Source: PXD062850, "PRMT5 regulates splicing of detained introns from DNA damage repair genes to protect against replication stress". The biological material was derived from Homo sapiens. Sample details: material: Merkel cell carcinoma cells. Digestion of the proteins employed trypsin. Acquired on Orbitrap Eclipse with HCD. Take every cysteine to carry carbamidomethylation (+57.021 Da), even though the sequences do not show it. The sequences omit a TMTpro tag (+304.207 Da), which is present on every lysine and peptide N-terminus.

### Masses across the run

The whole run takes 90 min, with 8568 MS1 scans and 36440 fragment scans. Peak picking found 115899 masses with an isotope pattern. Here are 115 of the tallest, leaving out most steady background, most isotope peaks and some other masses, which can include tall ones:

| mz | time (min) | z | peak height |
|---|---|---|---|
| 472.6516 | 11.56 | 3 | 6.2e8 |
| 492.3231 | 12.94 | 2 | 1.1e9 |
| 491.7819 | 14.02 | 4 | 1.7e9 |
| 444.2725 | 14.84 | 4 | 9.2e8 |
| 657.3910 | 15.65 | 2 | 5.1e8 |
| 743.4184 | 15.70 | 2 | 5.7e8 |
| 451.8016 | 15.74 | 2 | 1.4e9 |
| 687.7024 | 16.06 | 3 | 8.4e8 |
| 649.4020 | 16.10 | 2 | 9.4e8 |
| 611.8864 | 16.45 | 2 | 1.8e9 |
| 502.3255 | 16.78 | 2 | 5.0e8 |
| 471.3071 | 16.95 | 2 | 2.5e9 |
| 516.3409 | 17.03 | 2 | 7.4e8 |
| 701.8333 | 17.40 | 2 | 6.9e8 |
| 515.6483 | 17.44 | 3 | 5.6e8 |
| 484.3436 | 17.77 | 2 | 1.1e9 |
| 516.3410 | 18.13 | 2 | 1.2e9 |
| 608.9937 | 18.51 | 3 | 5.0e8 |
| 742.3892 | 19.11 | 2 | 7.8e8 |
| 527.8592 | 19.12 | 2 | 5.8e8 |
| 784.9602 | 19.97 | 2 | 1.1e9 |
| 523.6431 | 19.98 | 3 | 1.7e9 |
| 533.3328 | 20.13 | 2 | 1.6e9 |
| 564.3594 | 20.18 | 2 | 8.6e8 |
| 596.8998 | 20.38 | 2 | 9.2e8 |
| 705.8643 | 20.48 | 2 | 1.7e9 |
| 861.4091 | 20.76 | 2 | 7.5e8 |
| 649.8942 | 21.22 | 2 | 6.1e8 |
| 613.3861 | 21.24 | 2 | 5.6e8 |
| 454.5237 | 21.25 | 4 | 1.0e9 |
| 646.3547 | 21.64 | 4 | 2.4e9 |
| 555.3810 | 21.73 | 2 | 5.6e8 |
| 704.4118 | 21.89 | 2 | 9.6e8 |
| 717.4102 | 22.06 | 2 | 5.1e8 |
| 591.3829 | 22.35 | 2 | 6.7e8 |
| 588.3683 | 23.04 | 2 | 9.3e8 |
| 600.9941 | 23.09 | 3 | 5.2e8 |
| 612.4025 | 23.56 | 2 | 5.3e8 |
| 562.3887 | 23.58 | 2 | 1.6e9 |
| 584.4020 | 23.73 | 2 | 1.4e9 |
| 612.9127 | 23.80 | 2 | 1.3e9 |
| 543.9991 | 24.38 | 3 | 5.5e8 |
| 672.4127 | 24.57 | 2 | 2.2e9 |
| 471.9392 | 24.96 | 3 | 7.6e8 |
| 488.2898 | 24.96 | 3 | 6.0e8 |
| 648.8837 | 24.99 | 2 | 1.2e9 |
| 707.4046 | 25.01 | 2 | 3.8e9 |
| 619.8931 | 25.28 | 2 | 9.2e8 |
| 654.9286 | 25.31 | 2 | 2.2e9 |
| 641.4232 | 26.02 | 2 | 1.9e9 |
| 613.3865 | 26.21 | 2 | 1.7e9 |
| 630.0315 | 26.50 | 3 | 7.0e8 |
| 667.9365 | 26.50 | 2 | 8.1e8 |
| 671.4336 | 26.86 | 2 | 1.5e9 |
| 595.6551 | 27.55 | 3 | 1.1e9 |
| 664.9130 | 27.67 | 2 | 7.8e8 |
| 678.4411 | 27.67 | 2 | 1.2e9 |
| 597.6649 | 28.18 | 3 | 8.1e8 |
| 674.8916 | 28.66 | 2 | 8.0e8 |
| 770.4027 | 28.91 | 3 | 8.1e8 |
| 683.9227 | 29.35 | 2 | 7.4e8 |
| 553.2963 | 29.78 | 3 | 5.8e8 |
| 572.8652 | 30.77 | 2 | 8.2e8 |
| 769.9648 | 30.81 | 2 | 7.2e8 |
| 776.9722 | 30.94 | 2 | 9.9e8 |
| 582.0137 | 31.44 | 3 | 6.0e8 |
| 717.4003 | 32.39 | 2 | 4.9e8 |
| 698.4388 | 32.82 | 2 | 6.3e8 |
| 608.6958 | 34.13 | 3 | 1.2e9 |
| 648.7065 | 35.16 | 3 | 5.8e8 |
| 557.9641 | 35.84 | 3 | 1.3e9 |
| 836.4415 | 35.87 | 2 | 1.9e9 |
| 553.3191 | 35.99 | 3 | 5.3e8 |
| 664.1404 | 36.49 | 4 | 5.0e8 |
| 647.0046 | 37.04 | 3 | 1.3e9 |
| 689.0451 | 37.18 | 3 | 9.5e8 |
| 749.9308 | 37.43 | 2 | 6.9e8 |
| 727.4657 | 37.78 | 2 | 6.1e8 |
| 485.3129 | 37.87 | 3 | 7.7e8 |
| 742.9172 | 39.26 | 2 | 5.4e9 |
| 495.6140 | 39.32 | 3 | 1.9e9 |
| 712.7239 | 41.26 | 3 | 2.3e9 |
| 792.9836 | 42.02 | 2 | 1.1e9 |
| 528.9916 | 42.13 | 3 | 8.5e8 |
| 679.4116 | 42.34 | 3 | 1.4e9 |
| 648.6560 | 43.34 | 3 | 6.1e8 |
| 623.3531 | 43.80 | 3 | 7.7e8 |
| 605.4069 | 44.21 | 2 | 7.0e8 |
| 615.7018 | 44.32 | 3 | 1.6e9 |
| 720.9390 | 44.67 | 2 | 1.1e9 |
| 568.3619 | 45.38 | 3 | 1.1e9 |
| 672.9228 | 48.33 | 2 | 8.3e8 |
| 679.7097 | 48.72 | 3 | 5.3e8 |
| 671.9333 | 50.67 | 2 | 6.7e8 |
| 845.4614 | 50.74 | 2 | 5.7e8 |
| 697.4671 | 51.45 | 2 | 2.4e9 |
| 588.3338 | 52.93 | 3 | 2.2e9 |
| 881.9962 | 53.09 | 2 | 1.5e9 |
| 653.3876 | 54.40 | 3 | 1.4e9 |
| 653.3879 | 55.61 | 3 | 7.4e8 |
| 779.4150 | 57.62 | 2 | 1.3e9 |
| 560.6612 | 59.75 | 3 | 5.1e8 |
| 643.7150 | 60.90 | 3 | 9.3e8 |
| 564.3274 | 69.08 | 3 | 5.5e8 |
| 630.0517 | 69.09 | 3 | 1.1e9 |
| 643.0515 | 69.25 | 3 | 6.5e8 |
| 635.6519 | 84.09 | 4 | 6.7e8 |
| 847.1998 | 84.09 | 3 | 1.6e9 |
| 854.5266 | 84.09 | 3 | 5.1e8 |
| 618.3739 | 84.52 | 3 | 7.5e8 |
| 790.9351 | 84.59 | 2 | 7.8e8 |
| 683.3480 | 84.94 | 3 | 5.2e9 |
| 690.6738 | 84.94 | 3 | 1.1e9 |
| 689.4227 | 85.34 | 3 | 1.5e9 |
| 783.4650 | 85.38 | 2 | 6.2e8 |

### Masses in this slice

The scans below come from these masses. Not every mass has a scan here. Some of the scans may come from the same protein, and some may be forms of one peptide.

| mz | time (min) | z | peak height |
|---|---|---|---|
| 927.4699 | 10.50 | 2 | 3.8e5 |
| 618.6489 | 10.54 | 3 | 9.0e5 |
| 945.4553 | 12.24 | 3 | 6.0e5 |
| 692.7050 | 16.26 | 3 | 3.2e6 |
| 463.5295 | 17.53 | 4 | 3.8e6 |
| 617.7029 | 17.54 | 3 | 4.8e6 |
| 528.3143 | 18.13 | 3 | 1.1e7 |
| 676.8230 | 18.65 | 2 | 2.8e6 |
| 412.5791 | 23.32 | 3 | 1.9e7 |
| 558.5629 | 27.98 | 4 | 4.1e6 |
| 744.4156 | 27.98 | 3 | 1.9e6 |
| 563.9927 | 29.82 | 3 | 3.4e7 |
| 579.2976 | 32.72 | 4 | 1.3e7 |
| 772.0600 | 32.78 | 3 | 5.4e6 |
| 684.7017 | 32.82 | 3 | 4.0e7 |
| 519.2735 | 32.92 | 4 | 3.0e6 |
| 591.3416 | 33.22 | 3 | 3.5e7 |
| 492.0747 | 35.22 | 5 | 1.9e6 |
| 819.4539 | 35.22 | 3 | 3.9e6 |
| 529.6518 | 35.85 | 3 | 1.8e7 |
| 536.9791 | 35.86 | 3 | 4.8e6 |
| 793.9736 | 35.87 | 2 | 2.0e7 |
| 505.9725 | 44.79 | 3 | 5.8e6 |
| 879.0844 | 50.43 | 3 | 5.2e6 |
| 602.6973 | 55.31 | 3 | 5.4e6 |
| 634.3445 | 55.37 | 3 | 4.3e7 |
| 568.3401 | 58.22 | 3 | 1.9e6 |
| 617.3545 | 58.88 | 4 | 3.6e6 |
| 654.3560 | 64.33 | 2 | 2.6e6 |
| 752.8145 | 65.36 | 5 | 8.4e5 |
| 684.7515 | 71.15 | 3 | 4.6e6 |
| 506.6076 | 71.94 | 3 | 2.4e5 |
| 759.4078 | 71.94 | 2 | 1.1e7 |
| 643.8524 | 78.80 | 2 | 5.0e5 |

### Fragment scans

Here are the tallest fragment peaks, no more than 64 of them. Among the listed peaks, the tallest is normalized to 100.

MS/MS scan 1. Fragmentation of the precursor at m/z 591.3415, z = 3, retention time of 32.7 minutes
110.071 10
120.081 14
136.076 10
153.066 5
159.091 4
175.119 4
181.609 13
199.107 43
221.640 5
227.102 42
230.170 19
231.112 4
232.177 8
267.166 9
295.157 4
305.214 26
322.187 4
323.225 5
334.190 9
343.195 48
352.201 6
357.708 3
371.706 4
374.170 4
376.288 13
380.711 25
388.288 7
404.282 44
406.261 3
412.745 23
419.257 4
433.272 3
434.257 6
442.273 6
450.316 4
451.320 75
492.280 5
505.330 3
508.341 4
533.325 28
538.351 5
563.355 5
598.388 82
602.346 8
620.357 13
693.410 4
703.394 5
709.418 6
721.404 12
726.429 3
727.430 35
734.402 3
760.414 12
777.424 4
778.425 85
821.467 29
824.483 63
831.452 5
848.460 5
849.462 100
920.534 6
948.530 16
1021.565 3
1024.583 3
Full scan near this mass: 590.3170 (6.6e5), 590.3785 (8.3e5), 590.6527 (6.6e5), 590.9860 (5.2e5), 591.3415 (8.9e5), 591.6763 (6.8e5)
Peptide call: VESTGAVPEFK
Estimated confidence: 99%
What each peak is: 120.08 = imm F, 199.11 = int(PE-28), 227.10 = int(PE), 305.21 = whole tag, 374.17 = int(PEF), 376.29 = a1, 404.28 = b1, 412.75 = y4^2, 451.32 = y1, 505.33 = a2, 533.33 = b2, 598.39 = y2, 602.35 = b3-18, 620.36 = b3, 693.41 = a4, 703.39 = b4-18, 709.42 = y3-18, 721.40 = b4, 727.43 = y3, 760.41 = b5-18, 778.43 = b5, 821.47 = a6, 824.48 = y4, 831.45 = b6-18, 849.46 = b6, 920.53 = a7, 948.53 = b7

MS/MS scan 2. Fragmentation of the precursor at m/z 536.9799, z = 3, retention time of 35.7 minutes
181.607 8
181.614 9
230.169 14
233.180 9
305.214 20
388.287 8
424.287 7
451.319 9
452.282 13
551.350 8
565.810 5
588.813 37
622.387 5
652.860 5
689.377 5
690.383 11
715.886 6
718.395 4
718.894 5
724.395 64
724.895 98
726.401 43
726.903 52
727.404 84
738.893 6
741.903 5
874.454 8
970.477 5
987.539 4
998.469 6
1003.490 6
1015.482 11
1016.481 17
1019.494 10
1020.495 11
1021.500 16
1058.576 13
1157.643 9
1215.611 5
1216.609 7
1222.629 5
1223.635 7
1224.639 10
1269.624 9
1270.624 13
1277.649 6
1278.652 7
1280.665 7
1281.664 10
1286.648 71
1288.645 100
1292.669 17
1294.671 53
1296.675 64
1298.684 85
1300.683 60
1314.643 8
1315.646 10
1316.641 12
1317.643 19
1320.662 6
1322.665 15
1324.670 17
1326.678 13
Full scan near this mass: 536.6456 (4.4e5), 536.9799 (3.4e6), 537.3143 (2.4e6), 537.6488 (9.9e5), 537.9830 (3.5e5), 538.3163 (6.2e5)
Peptide call: FVALASNEK plus a sodium ion in place of a proton (+21.982 Da), site not determined
Estimated confidence: 35%
What each peak is: 305.21 = whole tag, 424.29 = a1, 451.32 = y1, 452.28 = b1, 551.35 = b2, 622.39 = b3, 874.45 = y5, 987.54 = y6, 1058.58 = y7, 1157.64 = y8

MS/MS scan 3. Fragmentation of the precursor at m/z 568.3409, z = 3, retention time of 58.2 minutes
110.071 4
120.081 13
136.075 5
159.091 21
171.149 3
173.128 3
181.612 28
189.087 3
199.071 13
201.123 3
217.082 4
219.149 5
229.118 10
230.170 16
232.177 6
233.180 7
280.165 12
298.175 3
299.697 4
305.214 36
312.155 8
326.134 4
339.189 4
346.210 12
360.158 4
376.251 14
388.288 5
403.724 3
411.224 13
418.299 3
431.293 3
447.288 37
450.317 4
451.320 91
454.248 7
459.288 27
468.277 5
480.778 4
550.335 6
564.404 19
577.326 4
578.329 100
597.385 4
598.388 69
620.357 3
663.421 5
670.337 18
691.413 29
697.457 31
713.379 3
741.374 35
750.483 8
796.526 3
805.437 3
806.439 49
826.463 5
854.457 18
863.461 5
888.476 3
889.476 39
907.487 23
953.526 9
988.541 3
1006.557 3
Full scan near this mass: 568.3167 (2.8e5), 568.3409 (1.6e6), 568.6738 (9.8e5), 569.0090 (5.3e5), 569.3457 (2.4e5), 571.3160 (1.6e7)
Peptide call: AAMLDTVVFK
Estimated confidence: 99%
What each peak is: 120.08 = imm F, 173.13 = int(TV-28), 189.09 = int(DT-28), 199.07 = int(DT-18), 201.12 = int(TV), 217.08 = int(DT), 229.12 = int(LD), 299.70 = y2^2, 305.21 = whole tag, 346.21 = int(VVF), 360.16 = int(MLD), 376.25 = b1, 447.29 = b2, 451.32 = y1, 550.34 = a3, 578.33 = b3, 598.39 = y2, 620.36 = y8-17^2, 663.42 = a4, 691.41 = b4, 697.46 = y3, 796.53 = y4, 806.44 = b5, 889.48 = b6-18, 907.49 = b6, 988.54 = b7-18, 1006.56 = b7

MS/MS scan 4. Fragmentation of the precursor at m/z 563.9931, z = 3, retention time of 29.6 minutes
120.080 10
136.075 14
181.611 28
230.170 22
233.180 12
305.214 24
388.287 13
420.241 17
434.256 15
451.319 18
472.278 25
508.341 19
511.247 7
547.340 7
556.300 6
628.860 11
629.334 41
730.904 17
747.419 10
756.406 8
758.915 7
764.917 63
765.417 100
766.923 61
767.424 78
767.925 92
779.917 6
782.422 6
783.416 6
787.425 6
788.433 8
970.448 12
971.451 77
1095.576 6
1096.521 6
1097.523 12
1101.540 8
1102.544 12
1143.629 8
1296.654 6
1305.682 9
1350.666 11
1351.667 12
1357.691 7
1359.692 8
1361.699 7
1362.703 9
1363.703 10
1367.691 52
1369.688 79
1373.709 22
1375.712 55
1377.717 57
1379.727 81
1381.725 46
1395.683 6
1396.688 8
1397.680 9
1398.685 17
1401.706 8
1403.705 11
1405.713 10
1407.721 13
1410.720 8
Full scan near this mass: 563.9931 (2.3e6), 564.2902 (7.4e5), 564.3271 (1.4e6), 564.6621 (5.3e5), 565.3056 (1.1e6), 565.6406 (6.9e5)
Peptide call: EALETDLYK
Estimated confidence: 55%
Could also be: ELSAEELYK (10%)
What each peak is for the first candidate: 136.08 = imm Y, 305.21 = whole tag, 434.26 = b1, 451.32 = y1, 472.28 = y5^2, 628.86 = y8^2, 747.42 = b4

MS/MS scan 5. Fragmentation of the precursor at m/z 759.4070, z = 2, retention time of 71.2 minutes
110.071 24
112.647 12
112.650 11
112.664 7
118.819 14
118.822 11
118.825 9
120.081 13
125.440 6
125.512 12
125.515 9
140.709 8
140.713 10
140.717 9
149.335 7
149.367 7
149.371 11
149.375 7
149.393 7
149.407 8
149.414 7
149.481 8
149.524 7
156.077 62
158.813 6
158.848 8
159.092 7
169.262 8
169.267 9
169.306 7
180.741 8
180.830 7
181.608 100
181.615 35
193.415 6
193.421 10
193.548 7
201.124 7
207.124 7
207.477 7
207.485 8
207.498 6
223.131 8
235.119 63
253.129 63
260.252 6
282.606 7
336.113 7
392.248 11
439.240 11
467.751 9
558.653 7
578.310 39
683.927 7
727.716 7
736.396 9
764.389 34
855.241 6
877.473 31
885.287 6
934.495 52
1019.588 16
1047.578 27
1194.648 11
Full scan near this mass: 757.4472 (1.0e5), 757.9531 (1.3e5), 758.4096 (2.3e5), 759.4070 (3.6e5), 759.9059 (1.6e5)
Peptide call: SADWLGLFAPH
Estimated confidence: 99%
What each peak is: 110.07 = imm H, 120.08 = imm F, 156.08 = y1, 159.09 = imm W, 235.12 = y2-18, 253.13 = y2, 392.25 = b1, 578.31 = b3, 736.40 = a4, 764.39 = b4, 877.47 = b5, 934.50 = b6, 1019.59 = a7, 1047.58 = b7, 1194.65 = b8

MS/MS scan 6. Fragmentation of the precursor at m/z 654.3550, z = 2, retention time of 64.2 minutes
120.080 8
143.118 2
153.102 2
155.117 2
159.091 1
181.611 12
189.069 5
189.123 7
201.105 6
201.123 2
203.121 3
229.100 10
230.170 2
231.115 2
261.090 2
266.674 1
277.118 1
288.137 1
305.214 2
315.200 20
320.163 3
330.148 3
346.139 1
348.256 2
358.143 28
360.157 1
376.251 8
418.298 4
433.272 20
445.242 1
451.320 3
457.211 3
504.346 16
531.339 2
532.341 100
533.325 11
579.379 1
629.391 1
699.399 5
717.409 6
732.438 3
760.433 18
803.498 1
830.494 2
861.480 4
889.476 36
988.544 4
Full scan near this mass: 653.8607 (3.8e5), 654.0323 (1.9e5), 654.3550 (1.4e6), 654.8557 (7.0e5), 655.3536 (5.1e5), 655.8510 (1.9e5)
Peptide call: AGVPMEVMGL
Estimated confidence: 99%
What each peak is: 189.07 = int(MG), 189.12 = y2, 201.11 = int(PM-28), 203.12 = int(VM-28), 229.10 = int(PM), 231.12 = int(VM), 261.09 = int(ME), 288.14 = int(VMG), 305.21 = whole tag, 320.16 = y3, 348.26 = a1, 358.14 = int(PME), 360.16 = int(MEV), 376.25 = b1, 433.27 = b2, 457.21 = int(VPME), 504.35 = a3, 532.34 = b3, 629.39 = b4, 732.44 = a5, 760.43 = b5, 861.48 = a6, 889.48 = b6, 988.54 = b7

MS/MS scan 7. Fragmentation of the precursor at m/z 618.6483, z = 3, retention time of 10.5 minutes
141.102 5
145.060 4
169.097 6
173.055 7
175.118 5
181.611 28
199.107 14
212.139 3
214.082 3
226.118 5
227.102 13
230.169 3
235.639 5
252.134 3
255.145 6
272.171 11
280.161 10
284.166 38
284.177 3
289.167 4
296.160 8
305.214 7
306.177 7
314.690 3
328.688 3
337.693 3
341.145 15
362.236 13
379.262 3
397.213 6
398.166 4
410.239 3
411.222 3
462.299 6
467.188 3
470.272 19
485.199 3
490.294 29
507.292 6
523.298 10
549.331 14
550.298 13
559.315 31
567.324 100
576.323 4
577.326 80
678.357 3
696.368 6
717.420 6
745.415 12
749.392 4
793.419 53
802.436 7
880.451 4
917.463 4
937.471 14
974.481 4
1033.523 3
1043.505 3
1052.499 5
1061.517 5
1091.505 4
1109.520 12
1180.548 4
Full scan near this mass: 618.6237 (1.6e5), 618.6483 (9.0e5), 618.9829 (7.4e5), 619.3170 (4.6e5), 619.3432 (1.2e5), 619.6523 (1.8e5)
Peptide call: GQSPAGDGSPEPPTPR
Estimated confidence: 99%
What each peak is: 141.10 = int(PA-28), 145.06 = int(GS), 169.10 = int(PA), 173.06 = int(GD), 175.12 = y1, 199.11 = int(PT), 226.12 = int(PAG), 227.10 = int(PE), 235.64 = y4^2, 255.15 = y2-17, 272.17 = y2, 284.17 = y5^2, 296.16 = int(PPT), 305.21 = whole tag, 341.15 = int(PAGD), 362.24 = b1, 397.21 = y7^2, 398.17 = int(PAGDG), 462.30 = a2, 470.27 = y4, 485.20 = int(PAGDGS), 490.29 = b2, 549.33 = a3, 550.30 = y5-17, 559.32 = b3-18, 567.32 = y5, 577.33 = b3, 678.36 = y6-18, 696.37 = y6, 717.42 = a5, 745.42 = b5, 793.42 = y7, 802.44 = b6, 880.45 = y8, 917.46 = b7, 937.47 = y9, 974.48 = b8, 1033.52 = a9, 1043.51 = b9-18, 1052.50 = y10, 1061.52 = b9, 1091.51 = y11-18, 1109.52 = y11, 1180.55 = y12

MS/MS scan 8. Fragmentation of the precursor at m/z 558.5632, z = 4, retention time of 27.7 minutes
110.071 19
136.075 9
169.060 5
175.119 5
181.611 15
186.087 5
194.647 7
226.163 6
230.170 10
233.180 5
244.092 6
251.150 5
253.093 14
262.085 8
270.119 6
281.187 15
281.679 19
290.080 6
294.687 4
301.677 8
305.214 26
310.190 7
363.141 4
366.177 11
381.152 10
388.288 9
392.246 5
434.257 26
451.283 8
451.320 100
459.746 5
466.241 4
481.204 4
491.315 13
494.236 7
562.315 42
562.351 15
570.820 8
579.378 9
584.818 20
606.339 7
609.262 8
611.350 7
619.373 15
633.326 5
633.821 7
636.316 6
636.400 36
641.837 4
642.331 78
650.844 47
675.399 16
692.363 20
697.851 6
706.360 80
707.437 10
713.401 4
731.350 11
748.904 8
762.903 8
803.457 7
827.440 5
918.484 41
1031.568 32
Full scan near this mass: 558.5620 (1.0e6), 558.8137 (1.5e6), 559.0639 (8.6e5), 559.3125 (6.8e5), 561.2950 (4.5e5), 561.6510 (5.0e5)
Peptide call: EQLQDLHDQIAGQK
Estimated confidence: 99%
What each peak is: 110.07 = imm H, 186.09 = int(GQ), 226.16 = y1^2, 244.09 = int(QD), 251.15 = int(LH), 253.09 = int(HD), 281.68 = y2-17^2, 305.21 = whole tag, 310.19 = y3-17^2, 366.18 = int(DLH), 381.15 = int(HDQ), 434.26 = b1, 451.32 = y1, 481.20 = int(DLHD), 494.24 = int(QDLH), 562.32 = b2, 562.35 = y2-17, 579.38 = y2, 584.82 = b7^2, 619.37 = y3-17, 633.33 = b8-18^2, 633.82 = b8-17^2, 636.40 = y3, 642.33 = b8^2, 675.40 = b3, 697.85 = b9-17^2, 706.36 = b9^2, 707.44 = y4, 762.90 = b10^2, 803.46 = b4, 918.48 = b5, 1031.57 = b6

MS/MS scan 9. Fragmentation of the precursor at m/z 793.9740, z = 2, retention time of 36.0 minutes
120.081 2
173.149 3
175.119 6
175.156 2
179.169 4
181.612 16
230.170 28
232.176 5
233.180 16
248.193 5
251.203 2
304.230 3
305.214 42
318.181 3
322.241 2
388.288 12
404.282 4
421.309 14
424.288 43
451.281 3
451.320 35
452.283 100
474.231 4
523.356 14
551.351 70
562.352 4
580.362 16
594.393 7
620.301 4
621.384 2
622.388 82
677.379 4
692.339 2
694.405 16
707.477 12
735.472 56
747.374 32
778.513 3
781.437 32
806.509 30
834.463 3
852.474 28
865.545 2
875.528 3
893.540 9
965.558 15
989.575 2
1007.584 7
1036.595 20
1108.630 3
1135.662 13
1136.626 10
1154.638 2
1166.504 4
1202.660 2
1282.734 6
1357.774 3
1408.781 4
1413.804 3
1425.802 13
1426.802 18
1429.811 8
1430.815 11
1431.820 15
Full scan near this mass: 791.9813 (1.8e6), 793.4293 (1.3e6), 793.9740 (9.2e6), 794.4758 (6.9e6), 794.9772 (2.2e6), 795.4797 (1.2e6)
Peptide call: FVALASNEK
Estimated confidence: 99%
What each peak is: 120.08 = imm F, 305.21 = whole tag, 424.29 = a1, 451.32 = y1, 452.28 = b1, 523.36 = a2, 551.35 = b2, 562.35 = y2-18, 580.36 = y2, 594.39 = a3, 622.39 = b3, 677.38 = y3-17, 694.41 = y3, 707.48 = a4, 735.47 = b4, 778.51 = a5, 781.44 = y4, 806.51 = b5, 834.46 = y5-18, 852.47 = y5, 865.55 = a6, 875.53 = b6-18, 893.54 = b6, 965.56 = y6, 989.58 = b7-18, 1007.58 = b7, 1036.60 = y7, 1108.63 = a8, 1135.66 = y8, 1136.63 = b8

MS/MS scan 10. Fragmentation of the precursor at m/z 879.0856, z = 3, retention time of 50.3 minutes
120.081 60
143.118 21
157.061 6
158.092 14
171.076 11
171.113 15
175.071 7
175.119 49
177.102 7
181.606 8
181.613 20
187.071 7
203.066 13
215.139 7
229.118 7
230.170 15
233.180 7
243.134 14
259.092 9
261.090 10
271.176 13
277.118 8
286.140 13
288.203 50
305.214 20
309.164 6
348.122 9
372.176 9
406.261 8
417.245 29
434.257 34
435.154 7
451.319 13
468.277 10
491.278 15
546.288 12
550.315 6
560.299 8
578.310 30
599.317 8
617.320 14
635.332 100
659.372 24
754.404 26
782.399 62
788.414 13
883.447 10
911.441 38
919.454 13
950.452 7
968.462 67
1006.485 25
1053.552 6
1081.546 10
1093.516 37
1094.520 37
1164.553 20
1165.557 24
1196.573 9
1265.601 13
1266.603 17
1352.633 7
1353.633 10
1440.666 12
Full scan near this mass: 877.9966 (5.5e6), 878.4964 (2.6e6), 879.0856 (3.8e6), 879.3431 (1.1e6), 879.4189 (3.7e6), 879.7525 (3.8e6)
Peptide call: EGSGFEGLDSSTASSMELEELR
Estimated confidence: 99%
What each peak is: 120.08 = imm F, 143.12 = int(GL-28), 157.06 = int(SS-18), 158.09 = y1-17, 171.11 = int(GL), 175.07 = int(SS), 175.12 = y1, 187.07 = int(EG), 203.07 = int(DS), 215.14 = int(EL-28), 229.12 = int(LD), 243.13 = int(EL), 259.09 = int(EE), 261.09 = int(ME), 271.18 = y2-17, 277.12 = int(FE), 286.14 = int(GLD), 288.20 = y2, 305.21 = whole tag, 348.12 = int(SME), 372.18 = int(ELE), 406.26 = a1, 417.25 = y3, 434.26 = b1, 435.15 = int(SSME), 491.28 = b2, 546.29 = y4, 550.32 = a3, 560.30 = b3-18, 578.31 = b3, 617.32 = b4-18, 635.33 = b4, 659.37 = y5, 754.40 = a5, 782.40 = b5, 788.41 = y6, 883.45 = a6, 911.44 = b6, 919.45 = y7, 950.45 = b7-18, 968.46 = b7, 1006.49 = y8, 1053.55 = a8, 1081.55 = b8, 1093.52 = y9, 1094.52 = y9 M+1, 1164.55 = y10, 1165.56 = y10 M+1, 1196.57 = b9, 1265.60 = y11, 1266.60 = y11 M+1, 1352.63 = y12, 1353.63 = y12 M+1

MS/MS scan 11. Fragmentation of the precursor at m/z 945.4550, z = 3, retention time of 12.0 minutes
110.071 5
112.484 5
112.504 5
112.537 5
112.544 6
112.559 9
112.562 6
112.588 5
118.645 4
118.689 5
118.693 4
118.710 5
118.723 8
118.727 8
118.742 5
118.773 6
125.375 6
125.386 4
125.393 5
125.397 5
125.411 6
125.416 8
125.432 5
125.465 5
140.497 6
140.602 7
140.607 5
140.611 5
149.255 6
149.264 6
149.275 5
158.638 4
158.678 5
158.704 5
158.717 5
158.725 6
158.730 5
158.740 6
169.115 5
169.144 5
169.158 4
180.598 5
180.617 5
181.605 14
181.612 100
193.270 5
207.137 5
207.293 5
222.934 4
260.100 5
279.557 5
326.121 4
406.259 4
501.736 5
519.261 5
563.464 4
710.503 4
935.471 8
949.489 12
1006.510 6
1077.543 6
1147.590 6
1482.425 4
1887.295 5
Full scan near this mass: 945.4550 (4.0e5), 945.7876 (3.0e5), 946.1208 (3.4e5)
Peptide call: ENVSSNAACPDHTPTPNDDGK
Estimated confidence: 90%
What each peak is: 110.07 = imm H, 406.26 = a1, 935.47 = b6, 949.49 = y6, 1006.51 = b7, 1077.54 = b8, 1147.59 = y8

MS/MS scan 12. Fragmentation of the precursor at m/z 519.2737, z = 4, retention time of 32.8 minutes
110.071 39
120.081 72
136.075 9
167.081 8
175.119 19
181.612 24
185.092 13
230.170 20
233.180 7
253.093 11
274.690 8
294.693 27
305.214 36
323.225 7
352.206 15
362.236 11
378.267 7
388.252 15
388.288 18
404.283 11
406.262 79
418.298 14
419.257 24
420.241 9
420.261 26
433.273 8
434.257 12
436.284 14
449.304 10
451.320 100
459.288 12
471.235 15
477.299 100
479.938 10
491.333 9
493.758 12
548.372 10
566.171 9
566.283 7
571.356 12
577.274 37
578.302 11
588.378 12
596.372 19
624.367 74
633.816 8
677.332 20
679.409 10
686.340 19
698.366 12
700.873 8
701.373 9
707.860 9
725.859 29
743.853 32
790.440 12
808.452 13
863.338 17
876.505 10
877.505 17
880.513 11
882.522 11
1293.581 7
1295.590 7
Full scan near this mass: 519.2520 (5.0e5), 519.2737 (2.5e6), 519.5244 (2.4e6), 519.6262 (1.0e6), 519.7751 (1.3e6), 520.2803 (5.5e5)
Peptide call: TAFPSLPDTDDHK plus a sodium ion in place of a proton (+21.982 Da), site not determined
Estimated confidence: 90%
What each peak is: 110.07 = imm H, 120.08 = imm F, 167.08 = int(PS-18), 185.09 = int(PS), 253.09 = int(DH), 294.69 = y2^2, 305.21 = whole tag, 352.21 = y3^2, 378.27 = a1, 406.26 = b1, 449.30 = a2, 451.32 = y1, 459.29 = b2-18, 477.30 = b2, 566.17 = int(PD(+21.98)TDD), 571.36 = y2-17, 577.27 = y7^2, 588.38 = y2, 596.37 = a3, 624.37 = b3, 633.82 = y8^2, 677.33 = y9^2, 725.86 = y10^2, 790.44 = b5-18, 808.45 = b5

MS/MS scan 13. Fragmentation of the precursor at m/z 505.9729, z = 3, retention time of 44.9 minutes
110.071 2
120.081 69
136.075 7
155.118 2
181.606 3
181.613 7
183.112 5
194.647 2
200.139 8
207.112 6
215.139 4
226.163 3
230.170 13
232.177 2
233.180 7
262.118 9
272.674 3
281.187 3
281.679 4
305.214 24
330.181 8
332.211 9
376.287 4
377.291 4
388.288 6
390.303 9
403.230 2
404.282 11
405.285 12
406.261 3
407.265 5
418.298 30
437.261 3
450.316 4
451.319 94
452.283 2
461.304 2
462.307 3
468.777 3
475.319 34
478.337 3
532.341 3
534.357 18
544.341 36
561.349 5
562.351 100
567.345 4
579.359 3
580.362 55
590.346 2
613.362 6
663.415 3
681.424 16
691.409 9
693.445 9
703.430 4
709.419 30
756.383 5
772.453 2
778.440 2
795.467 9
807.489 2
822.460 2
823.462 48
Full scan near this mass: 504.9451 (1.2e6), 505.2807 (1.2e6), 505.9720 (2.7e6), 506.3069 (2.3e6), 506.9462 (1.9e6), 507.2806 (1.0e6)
Peptide call: LGSFNLEK
Estimated confidence: 99%
What each peak is: 120.08 = imm F, 226.16 = y1^2, 262.12 = int(FN), 281.68 = y2-18^2, 305.21 = whole tag, 390.30 = a1, 418.30 = b1, 451.32 = y1, 468.78 = y5-18^2, 475.32 = b2, 534.36 = a3, 544.34 = b3-18, 562.35 = b3, 580.36 = y2, 681.42 = a4, 691.41 = b4-18, 693.45 = y3, 709.42 = b4, 795.47 = a5, 807.49 = y4, 823.46 = b5

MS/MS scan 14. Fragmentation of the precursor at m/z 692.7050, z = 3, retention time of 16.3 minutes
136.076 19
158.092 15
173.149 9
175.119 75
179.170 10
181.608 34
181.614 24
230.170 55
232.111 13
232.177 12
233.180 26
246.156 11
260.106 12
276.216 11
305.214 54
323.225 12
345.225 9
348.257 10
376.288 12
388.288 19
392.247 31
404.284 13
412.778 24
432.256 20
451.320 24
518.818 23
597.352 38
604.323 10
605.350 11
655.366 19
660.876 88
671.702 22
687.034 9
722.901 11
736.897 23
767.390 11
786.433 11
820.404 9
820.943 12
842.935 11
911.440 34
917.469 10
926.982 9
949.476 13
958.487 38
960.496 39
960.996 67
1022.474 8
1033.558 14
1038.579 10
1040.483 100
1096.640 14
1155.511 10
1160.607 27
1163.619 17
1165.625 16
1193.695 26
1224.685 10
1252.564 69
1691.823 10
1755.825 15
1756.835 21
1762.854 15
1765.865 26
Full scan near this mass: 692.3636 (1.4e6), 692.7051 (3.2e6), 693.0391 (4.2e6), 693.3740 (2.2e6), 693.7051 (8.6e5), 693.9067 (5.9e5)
Peptide call: SKPDEGSYVCVAR
Estimated confidence: 99%
What each peak is: 136.08 = imm Y, 158.09 = y1-17, 175.12 = y1, 246.16 = y2, 305.21 = whole tag, 345.23 = y3, 392.25 = b1, 412.78 = b2^2, 518.82 = b4^2, 604.32 = y5, 655.37 = b7^2, 687.03 = precursor-17^3, 736.90 = b8^2, 767.39 = y6, 786.43 = b9^2, 842.94 = y12^2, 911.44 = y8, 1022.47 = y9-18, 1040.48 = y9, 1155.51 = y10, 1252.56 = y11

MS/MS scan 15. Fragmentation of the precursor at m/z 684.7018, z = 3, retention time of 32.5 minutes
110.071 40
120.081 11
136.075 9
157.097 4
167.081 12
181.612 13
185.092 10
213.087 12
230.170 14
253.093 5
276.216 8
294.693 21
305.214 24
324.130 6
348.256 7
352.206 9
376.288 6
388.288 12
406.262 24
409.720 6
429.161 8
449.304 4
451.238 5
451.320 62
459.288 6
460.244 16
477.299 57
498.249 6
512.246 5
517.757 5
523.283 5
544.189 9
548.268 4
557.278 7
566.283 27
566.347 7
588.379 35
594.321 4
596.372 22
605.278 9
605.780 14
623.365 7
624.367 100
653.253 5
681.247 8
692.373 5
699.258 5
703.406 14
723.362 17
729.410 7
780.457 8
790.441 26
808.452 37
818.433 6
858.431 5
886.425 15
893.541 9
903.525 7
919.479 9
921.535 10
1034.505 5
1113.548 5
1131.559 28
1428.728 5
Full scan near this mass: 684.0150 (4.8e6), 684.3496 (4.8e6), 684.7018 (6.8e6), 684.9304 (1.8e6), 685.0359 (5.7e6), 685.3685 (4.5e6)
Relative to scan 12, the neutral mass is about 21.98 Da lighter. Recurring here: that scan's b1, b2, b3, b5, y1, y2, y2^2 and y3^2. Moved by the same mass, divided by the ion's charge: that scan's y7^2 to 566.28.
Peptide call: TAFPSLPDTDDHK
Estimated confidence: 99%
What each peak is: 110.07 = imm H, 120.08 = imm F, 157.10 = int(PS-28), 167.08 = int(PS-18), 185.09 = int(PS), 213.09 = int(PD), 253.09 = int(DH), 294.69 = y2^2, 305.21 = whole tag, 352.21 = y3^2, 406.26 = b1, 409.72 = y4^2, 429.16 = int(PDTD), 449.30 = a2, 451.24 = y5-18^2, 451.32 = y1, 459.29 = b2-18, 460.24 = y5^2, 477.30 = b2, 517.76 = y6^2, 544.19 = int(PDTDD), 557.28 = y7-18^2, 566.28 = y7^2, 588.38 = y2, 596.37 = a3, 624.37 = b3, 681.25 = int(PDTDDH), 703.41 = y3, 780.46 = a5, 790.44 = b5-18, 808.45 = b5, 818.43 = y4, 893.54 = a6, 903.53 = b6-18, 919.48 = y5, 921.54 = b6, 1034.51 = y6, 1113.55 = y7-18, 1131.56 = y7, 1428.73 = y10

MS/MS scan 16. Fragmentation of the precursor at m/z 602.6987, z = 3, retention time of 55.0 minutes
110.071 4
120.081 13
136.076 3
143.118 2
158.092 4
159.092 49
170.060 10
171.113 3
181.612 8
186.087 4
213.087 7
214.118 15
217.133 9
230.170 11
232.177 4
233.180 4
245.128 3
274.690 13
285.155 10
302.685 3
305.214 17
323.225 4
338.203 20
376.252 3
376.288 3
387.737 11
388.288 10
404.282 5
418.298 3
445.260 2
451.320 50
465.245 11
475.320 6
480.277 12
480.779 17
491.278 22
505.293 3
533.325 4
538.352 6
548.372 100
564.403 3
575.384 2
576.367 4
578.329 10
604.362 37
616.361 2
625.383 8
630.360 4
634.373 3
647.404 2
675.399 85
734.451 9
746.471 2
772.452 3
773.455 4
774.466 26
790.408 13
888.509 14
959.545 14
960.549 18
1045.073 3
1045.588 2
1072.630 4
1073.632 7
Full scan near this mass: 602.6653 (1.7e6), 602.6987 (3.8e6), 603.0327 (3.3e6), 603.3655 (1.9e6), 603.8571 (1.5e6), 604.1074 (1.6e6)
Peptide call: GEIAVNALWPK
Estimated confidence: 99%
What each peak is: 143.12 = int(AV-28), 158.09 = int(NA-28), 159.09 = imm W, 171.11 = int(AV), 186.09 = int(NA), 214.12 = int(VN), 274.69 = y2^2, 285.16 = int(AVN), 305.21 = whole tag, 451.32 = y1, 491.28 = b2, 548.37 = y2, 576.37 = a3, 604.36 = b3, 647.40 = a4, 675.40 = b4, 734.45 = y3, 746.47 = a5, 774.47 = b5, 888.51 = b6, 959.55 = b7, 1072.63 = b8

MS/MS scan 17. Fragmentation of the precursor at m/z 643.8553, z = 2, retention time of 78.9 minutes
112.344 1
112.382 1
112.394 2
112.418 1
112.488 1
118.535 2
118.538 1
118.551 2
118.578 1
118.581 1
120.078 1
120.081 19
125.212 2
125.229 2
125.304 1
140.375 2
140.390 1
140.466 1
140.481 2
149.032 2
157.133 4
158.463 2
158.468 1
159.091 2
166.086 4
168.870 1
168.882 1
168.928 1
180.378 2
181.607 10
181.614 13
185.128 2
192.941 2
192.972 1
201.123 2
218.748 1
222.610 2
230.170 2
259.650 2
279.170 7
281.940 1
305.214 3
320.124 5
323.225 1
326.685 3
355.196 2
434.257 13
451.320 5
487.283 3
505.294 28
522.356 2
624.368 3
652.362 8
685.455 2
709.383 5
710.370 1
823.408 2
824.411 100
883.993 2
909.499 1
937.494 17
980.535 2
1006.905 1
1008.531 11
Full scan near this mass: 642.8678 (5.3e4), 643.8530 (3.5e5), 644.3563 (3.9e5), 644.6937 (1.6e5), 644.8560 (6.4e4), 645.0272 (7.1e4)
Peptide call: EAFGDLALF
Estimated confidence: 90%
What each peak is: 120.08 = imm F, 157.13 = int(LA-28), 166.09 = y1, 185.13 = int(LA), 279.17 = y2, 305.21 = whole tag, 320.12 = int(FGD), 434.26 = b1, 487.28 = b2-18, 505.29 = b2, 624.37 = a3, 652.36 = b3, 709.38 = b4, 824.41 = b5, 909.50 = a6, 937.49 = b6, 980.54 = a7, 1008.53 = b7

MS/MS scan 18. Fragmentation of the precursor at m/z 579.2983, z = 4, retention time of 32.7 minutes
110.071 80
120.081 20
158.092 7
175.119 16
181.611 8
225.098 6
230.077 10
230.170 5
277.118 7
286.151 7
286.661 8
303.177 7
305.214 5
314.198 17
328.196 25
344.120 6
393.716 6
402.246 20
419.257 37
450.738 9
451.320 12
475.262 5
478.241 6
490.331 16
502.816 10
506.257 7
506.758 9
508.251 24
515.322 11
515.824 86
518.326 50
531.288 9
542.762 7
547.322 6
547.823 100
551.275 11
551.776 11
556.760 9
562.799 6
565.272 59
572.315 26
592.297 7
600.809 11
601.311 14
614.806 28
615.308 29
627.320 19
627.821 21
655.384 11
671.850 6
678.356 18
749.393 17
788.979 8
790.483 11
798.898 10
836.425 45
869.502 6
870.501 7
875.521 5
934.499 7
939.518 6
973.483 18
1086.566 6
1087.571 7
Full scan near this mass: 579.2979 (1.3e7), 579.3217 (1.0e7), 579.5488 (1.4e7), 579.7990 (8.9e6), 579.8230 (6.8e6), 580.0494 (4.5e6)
Peptide call: NVHMNDNVLHSAFEVGAR
Estimated confidence: 99%
What each peak is: 110.07 = imm H, 120.08 = imm F, 158.09 = y1-17, 175.12 = y1, 225.10 = int(HS), 230.08 = int(ND), 277.12 = int(FE), 286.15 = y3-17, 303.18 = y3, 305.21 = whole tag, 328.20 = b3^2, 344.12 = int(NDN), 393.72 = b4^2, 402.25 = y4, 419.26 = b1, 450.74 = b5^2, 478.24 = y9-18^2, 490.33 = a2, 508.25 = b6^2, 518.33 = b2, 531.29 = y5, 556.76 = b7-17^2, 565.27 = b7^2, 614.81 = b8^2, 615.31 = b8^2 M+1, 655.38 = b3, 678.36 = y6, 749.39 = y7, 836.43 = y8, 973.48 = y9, 1086.57 = y10, 1087.57 = y10 M+1

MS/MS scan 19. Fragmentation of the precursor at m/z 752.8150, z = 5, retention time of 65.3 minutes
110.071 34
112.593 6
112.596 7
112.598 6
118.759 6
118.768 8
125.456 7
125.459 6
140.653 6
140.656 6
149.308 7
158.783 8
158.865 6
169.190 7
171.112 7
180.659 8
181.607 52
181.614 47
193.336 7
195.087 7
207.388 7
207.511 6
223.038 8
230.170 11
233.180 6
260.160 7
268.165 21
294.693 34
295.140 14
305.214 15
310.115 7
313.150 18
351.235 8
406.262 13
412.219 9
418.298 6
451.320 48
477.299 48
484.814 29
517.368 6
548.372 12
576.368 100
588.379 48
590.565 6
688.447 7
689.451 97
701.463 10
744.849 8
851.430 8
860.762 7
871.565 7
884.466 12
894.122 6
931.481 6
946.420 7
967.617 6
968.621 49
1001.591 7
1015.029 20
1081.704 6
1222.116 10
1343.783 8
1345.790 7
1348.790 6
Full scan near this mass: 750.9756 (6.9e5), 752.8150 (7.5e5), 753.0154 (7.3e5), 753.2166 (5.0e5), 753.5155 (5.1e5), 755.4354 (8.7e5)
Peptide call: TAVIPTNVFGPHDNFNIEDGHVLPGLIHK
Estimated confidence: 99%
What each peak is: 110.07 = imm H, 171.11 = int(AV), 195.09 = int(GH), 268.17 = int(LPG), 294.69 = y2^2, 295.14 = int(PTN-18), 305.21 = whole tag, 310.12 = int(DGH), 313.15 = int(PTN), 351.24 = y3^2, 406.26 = b1, 412.22 = int(PTNV), 451.32 = y1, 477.30 = b2, 484.81 = y6^2, 548.37 = a3, 576.37 = b3, 588.38 = y2, 689.45 = b4, 701.46 = y3, 860.76 = b21^3, 871.57 = y5, 884.47 = b14^2, 931.48 = b23^3, 968.62 = y6, 1001.59 = b7, 1015.03 = b16^2, 1081.70 = y7, 1222.12 = b20^2

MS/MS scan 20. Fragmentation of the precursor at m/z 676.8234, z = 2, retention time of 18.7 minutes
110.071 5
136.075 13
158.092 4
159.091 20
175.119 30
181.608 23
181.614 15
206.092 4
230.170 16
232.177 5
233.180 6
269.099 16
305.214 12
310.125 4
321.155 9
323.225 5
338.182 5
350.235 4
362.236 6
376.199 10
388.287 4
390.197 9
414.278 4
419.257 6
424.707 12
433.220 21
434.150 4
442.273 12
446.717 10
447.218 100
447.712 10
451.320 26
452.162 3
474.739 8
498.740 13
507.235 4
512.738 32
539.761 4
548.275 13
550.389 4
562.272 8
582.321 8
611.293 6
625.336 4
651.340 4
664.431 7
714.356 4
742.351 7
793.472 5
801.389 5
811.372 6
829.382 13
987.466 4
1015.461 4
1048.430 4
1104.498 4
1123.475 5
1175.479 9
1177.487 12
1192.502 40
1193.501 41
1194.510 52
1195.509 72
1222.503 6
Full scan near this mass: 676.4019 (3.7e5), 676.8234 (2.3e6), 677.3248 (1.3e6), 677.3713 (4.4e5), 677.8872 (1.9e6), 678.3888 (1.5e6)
Peptide call: GGYCSWYR
Estimated confidence: 99%
What each peak is: 136.08 = imm Y, 158.09 = y1-17, 159.09 = imm W, 175.12 = y1, 305.21 = whole tag, 321.16 = y2-17, 338.18 = y2, 362.24 = b1, 419.26 = b2, 507.24 = y3-17, 582.32 = b3, 611.29 = y4, 714.36 = a4, 742.35 = b4, 801.39 = a5, 811.37 = b5-18, 829.38 = b5, 987.47 = a6, 1015.46 = b6

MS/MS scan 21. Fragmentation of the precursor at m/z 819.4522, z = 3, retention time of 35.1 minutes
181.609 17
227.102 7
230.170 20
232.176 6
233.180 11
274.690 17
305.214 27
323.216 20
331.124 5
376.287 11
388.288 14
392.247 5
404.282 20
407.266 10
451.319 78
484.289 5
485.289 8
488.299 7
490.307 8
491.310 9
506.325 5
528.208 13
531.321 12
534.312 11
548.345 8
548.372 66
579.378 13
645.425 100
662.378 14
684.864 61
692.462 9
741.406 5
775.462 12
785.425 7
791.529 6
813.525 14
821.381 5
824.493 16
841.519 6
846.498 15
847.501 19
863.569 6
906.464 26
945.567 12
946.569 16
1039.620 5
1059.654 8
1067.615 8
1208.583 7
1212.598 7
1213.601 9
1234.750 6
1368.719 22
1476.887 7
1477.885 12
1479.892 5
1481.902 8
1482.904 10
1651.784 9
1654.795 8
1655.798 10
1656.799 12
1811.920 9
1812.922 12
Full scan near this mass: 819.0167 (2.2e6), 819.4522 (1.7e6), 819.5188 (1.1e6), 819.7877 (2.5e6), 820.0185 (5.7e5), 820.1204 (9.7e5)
Peptide call: SRPPVPEWDISQDPPK
Estimated confidence: 99%
What each peak is: 227.10 = int(PE), 274.69 = y2^2, 305.21 = whole tag, 323.22 = y3^2, 331.12 = int(SQD), 392.25 = b1, 451.32 = y1, 528.21 = int(PEWD), 531.32 = b2-17, 534.31 = b7^2, 548.35 = b2, 548.37 = y2, 645.43 = y3, 684.86 = b9^2, 741.41 = b10^2, 813.53 = a5, 824.49 = b5-17, 841.52 = b5, 906.46 = b13^2, 1039.62 = a7, 1067.62 = b7, 1368.72 = b9, 1811.92 = b13, 1812.92 = b13 M+1

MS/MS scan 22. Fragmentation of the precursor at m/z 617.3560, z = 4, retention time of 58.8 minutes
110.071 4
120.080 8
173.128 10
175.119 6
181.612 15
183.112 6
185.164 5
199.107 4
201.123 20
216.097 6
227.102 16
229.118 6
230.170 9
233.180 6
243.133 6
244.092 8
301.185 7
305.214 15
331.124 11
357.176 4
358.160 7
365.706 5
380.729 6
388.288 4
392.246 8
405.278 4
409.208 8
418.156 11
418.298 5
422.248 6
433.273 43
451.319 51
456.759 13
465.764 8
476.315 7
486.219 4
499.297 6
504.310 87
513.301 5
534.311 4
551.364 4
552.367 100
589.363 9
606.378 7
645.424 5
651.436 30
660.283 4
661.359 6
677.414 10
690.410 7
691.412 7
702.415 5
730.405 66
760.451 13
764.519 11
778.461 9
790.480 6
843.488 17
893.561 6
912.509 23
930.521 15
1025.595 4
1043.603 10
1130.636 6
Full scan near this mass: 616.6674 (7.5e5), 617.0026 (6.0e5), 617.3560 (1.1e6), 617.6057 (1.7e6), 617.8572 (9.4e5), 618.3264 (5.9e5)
Peptide call: QAPELSLSSQDLELVTK
Estimated confidence: 99%
What each peak is: 173.13 = int(LS-28), 183.11 = int(LS-18), 199.11 = int(PE-28), 201.12 = int(LS), 216.10 = int(SQ), 227.10 = int(PE), 229.12 = int(DL), 243.13 = int(EL), 244.09 = int(QD), 305.21 = whole tag, 331.12 = int(SQD), 357.18 = int(QDL), 358.16 = int(DLE), 405.28 = a1, 418.16 = int(SSQD), 433.27 = b1, 451.32 = y1, 476.32 = a2, 486.22 = int(QDLE), 504.31 = b2, 552.37 = y2, 651.44 = y3, 702.42 = a4, 730.41 = b4, 764.52 = y4, 843.49 = b5, 893.56 = y5, 912.51 = b6-18, 930.52 = b6, 1025.60 = b7-18, 1043.60 = b7, 1130.64 = b8

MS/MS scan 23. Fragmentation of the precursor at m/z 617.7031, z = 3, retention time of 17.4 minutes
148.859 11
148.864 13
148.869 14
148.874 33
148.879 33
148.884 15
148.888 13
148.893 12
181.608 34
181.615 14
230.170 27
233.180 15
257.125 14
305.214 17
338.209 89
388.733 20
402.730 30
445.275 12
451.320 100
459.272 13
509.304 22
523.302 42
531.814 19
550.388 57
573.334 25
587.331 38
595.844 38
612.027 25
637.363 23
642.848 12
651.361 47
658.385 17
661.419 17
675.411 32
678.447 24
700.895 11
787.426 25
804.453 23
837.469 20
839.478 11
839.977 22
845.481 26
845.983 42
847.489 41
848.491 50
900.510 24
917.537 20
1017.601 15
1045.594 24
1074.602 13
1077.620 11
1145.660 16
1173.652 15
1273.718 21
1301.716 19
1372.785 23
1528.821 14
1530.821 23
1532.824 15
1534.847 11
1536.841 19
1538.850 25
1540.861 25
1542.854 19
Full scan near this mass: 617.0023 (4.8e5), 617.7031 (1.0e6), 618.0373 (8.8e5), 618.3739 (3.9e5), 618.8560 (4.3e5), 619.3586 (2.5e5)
Peptide call: RVDELQQQVK
Estimated confidence: 99%
What each peak is: 257.13 = int(QQ), 305.21 = whole tag, 338.21 = b3^2, 402.73 = b4^2, 451.32 = y1, 459.27 = b5^2, 523.30 = b6^2, 550.39 = y2, 587.33 = b7^2, 612.03 = precursor-17^3, 637.36 = y8-18^2, 642.85 = b8-17^2, 651.36 = b8^2, 658.39 = b3-17, 661.42 = y3-17, 675.41 = b3, 678.45 = y3, 700.90 = b9^2, 787.43 = b4-17, 804.45 = b4, 900.51 = b5-17, 917.54 = b5, 1017.60 = a6, 1045.59 = b6, 1145.66 = a7, 1173.65 = b7, 1273.72 = y8-18, 1301.72 = b8, 1372.79 = y9-18

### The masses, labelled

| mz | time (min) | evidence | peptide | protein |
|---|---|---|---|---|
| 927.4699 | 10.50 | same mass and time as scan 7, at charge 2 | GQSPAGDGSPEPPTPR | NOL6 |
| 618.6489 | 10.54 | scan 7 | GQSPAGDGSPEPPTPR | NOL6 |
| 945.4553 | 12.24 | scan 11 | ENVSSNAACPDHTPTPNDDGK | GOLGA5 |
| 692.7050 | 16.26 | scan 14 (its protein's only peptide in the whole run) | SKPDEGSYVCVAR | ROBO2 (rests on one peptide) |
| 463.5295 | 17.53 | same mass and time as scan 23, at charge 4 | RVDELQQQVK | GOLGA5 |
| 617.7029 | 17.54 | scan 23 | RVDELQQQVK | GOLGA5 |
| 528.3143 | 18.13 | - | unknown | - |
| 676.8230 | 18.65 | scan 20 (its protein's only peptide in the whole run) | GGYCSWYR | TIMP3 (rests on one peptide) |
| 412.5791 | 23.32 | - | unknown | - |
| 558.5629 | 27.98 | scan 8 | EQLQDLHDQIAGQK | GOLGA5 |
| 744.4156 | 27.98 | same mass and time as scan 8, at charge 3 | EQLQDLHDQIAGQK | GOLGA5 |
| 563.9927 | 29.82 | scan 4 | EALETDLYK (uncertain) | XRCC4, if the peptide is right |
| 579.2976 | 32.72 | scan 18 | NVHMNDNVLHSAFEVGAR | GFUS |
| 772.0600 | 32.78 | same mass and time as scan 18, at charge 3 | NVHMNDNVLHSAFEVGAR | GFUS |
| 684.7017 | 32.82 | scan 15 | TAFPSLPDTDDHK | NUDT19 |
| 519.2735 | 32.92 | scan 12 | TAFPSLPDTDDHK and a sodium ion in place of a proton (+21.982 Da), position not fixed by the fragments | NUDT19 |
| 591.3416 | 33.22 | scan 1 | VESTGAVPEFK | HSDL2 |
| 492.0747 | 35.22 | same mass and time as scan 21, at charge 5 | SRPPVPEWDISQDPPK | NOL6 |
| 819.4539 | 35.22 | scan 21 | SRPPVPEWDISQDPPK | NOL6 |
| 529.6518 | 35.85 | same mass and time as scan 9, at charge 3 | FVALASNEK | DFFA |
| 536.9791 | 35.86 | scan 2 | FVALASNEK and a sodium ion in place of a proton (+21.982 Da), position not fixed by the fragments (only a guess) | DFFA, if the peptide is right |
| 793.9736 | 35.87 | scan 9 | FVALASNEK | DFFA |
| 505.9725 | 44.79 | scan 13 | LGSFNLEK | XRCC4 |
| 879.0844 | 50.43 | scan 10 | EGSGFEGLDSSTASSMELEELR | GOLGA5 |
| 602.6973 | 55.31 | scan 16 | GEIAVNALWPK | HSDL2 |
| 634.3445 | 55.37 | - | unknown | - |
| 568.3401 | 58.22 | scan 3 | AAMLDTVVFK | PSMD14 |
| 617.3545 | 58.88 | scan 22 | QAPELSLSSQDLELVTK | DFFA |
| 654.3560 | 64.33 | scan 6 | AGVPMEVMGL | PSMD14 |
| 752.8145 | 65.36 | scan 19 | TAVIPTNVFGPHDNFNIEDGHVLPGLIHK | GFUS |
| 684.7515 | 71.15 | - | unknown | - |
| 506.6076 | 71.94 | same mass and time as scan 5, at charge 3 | SADWLGLFAPH | NUDT19 |
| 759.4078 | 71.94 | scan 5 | SADWLGLFAPH | NUDT19 |
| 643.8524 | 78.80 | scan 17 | EAFGDLALF | NOL6 |

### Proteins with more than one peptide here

- Scans 1 and 16: 2 peptides of Hydroxysteroid dehydrogenase-like protein 2 (HSDL2, Q6YN16). These scans cover residues 188-198 and 285-295 of its 418 residues.
- Scans 3 and 6: 2 peptides of 26S proteasome non-ATPase regulatory subunit 14 (PSMD14, O00487). These scans cover residues 47-56 and 301-310 of its 310 residues.
- Scans 5, 12 and 15: 2 peptides of Acyl-coenzyme A diphosphatase NUDT19 (NUDT19, A8MXV4). These scans cover residues 73-83 and 99-111 of its 375 residues.
- Scans 7, 17 and 21: 3 peptides of Nucleolar protein 6 (NOL6, Q9H6R4). These scans cover residues 281-296, 528-543 and 1064-1072 of its 1146 residues.
- Scans 8, 10, 11 and 23: 4 peptides of Golgin subfamily A member 5 (GOLGA5, Q8TBA6). These scans cover residues 200-220, 406-415, 451-472 and 512-525 of its 731 residues.
- Scans 9 and 22: 2 peptides of DNA fragmentation factor subunit alpha (DFFA, O00273). These scans cover residues 85-93 and 249-265 of its 331 residues. Scan 2 may belong here too.
- Scans 18 and 19: 2 peptides of GDP-L-fucose synthase (GFUS, Q13630). These scans cover residues 90-107 and 166-194 of its 321 residues.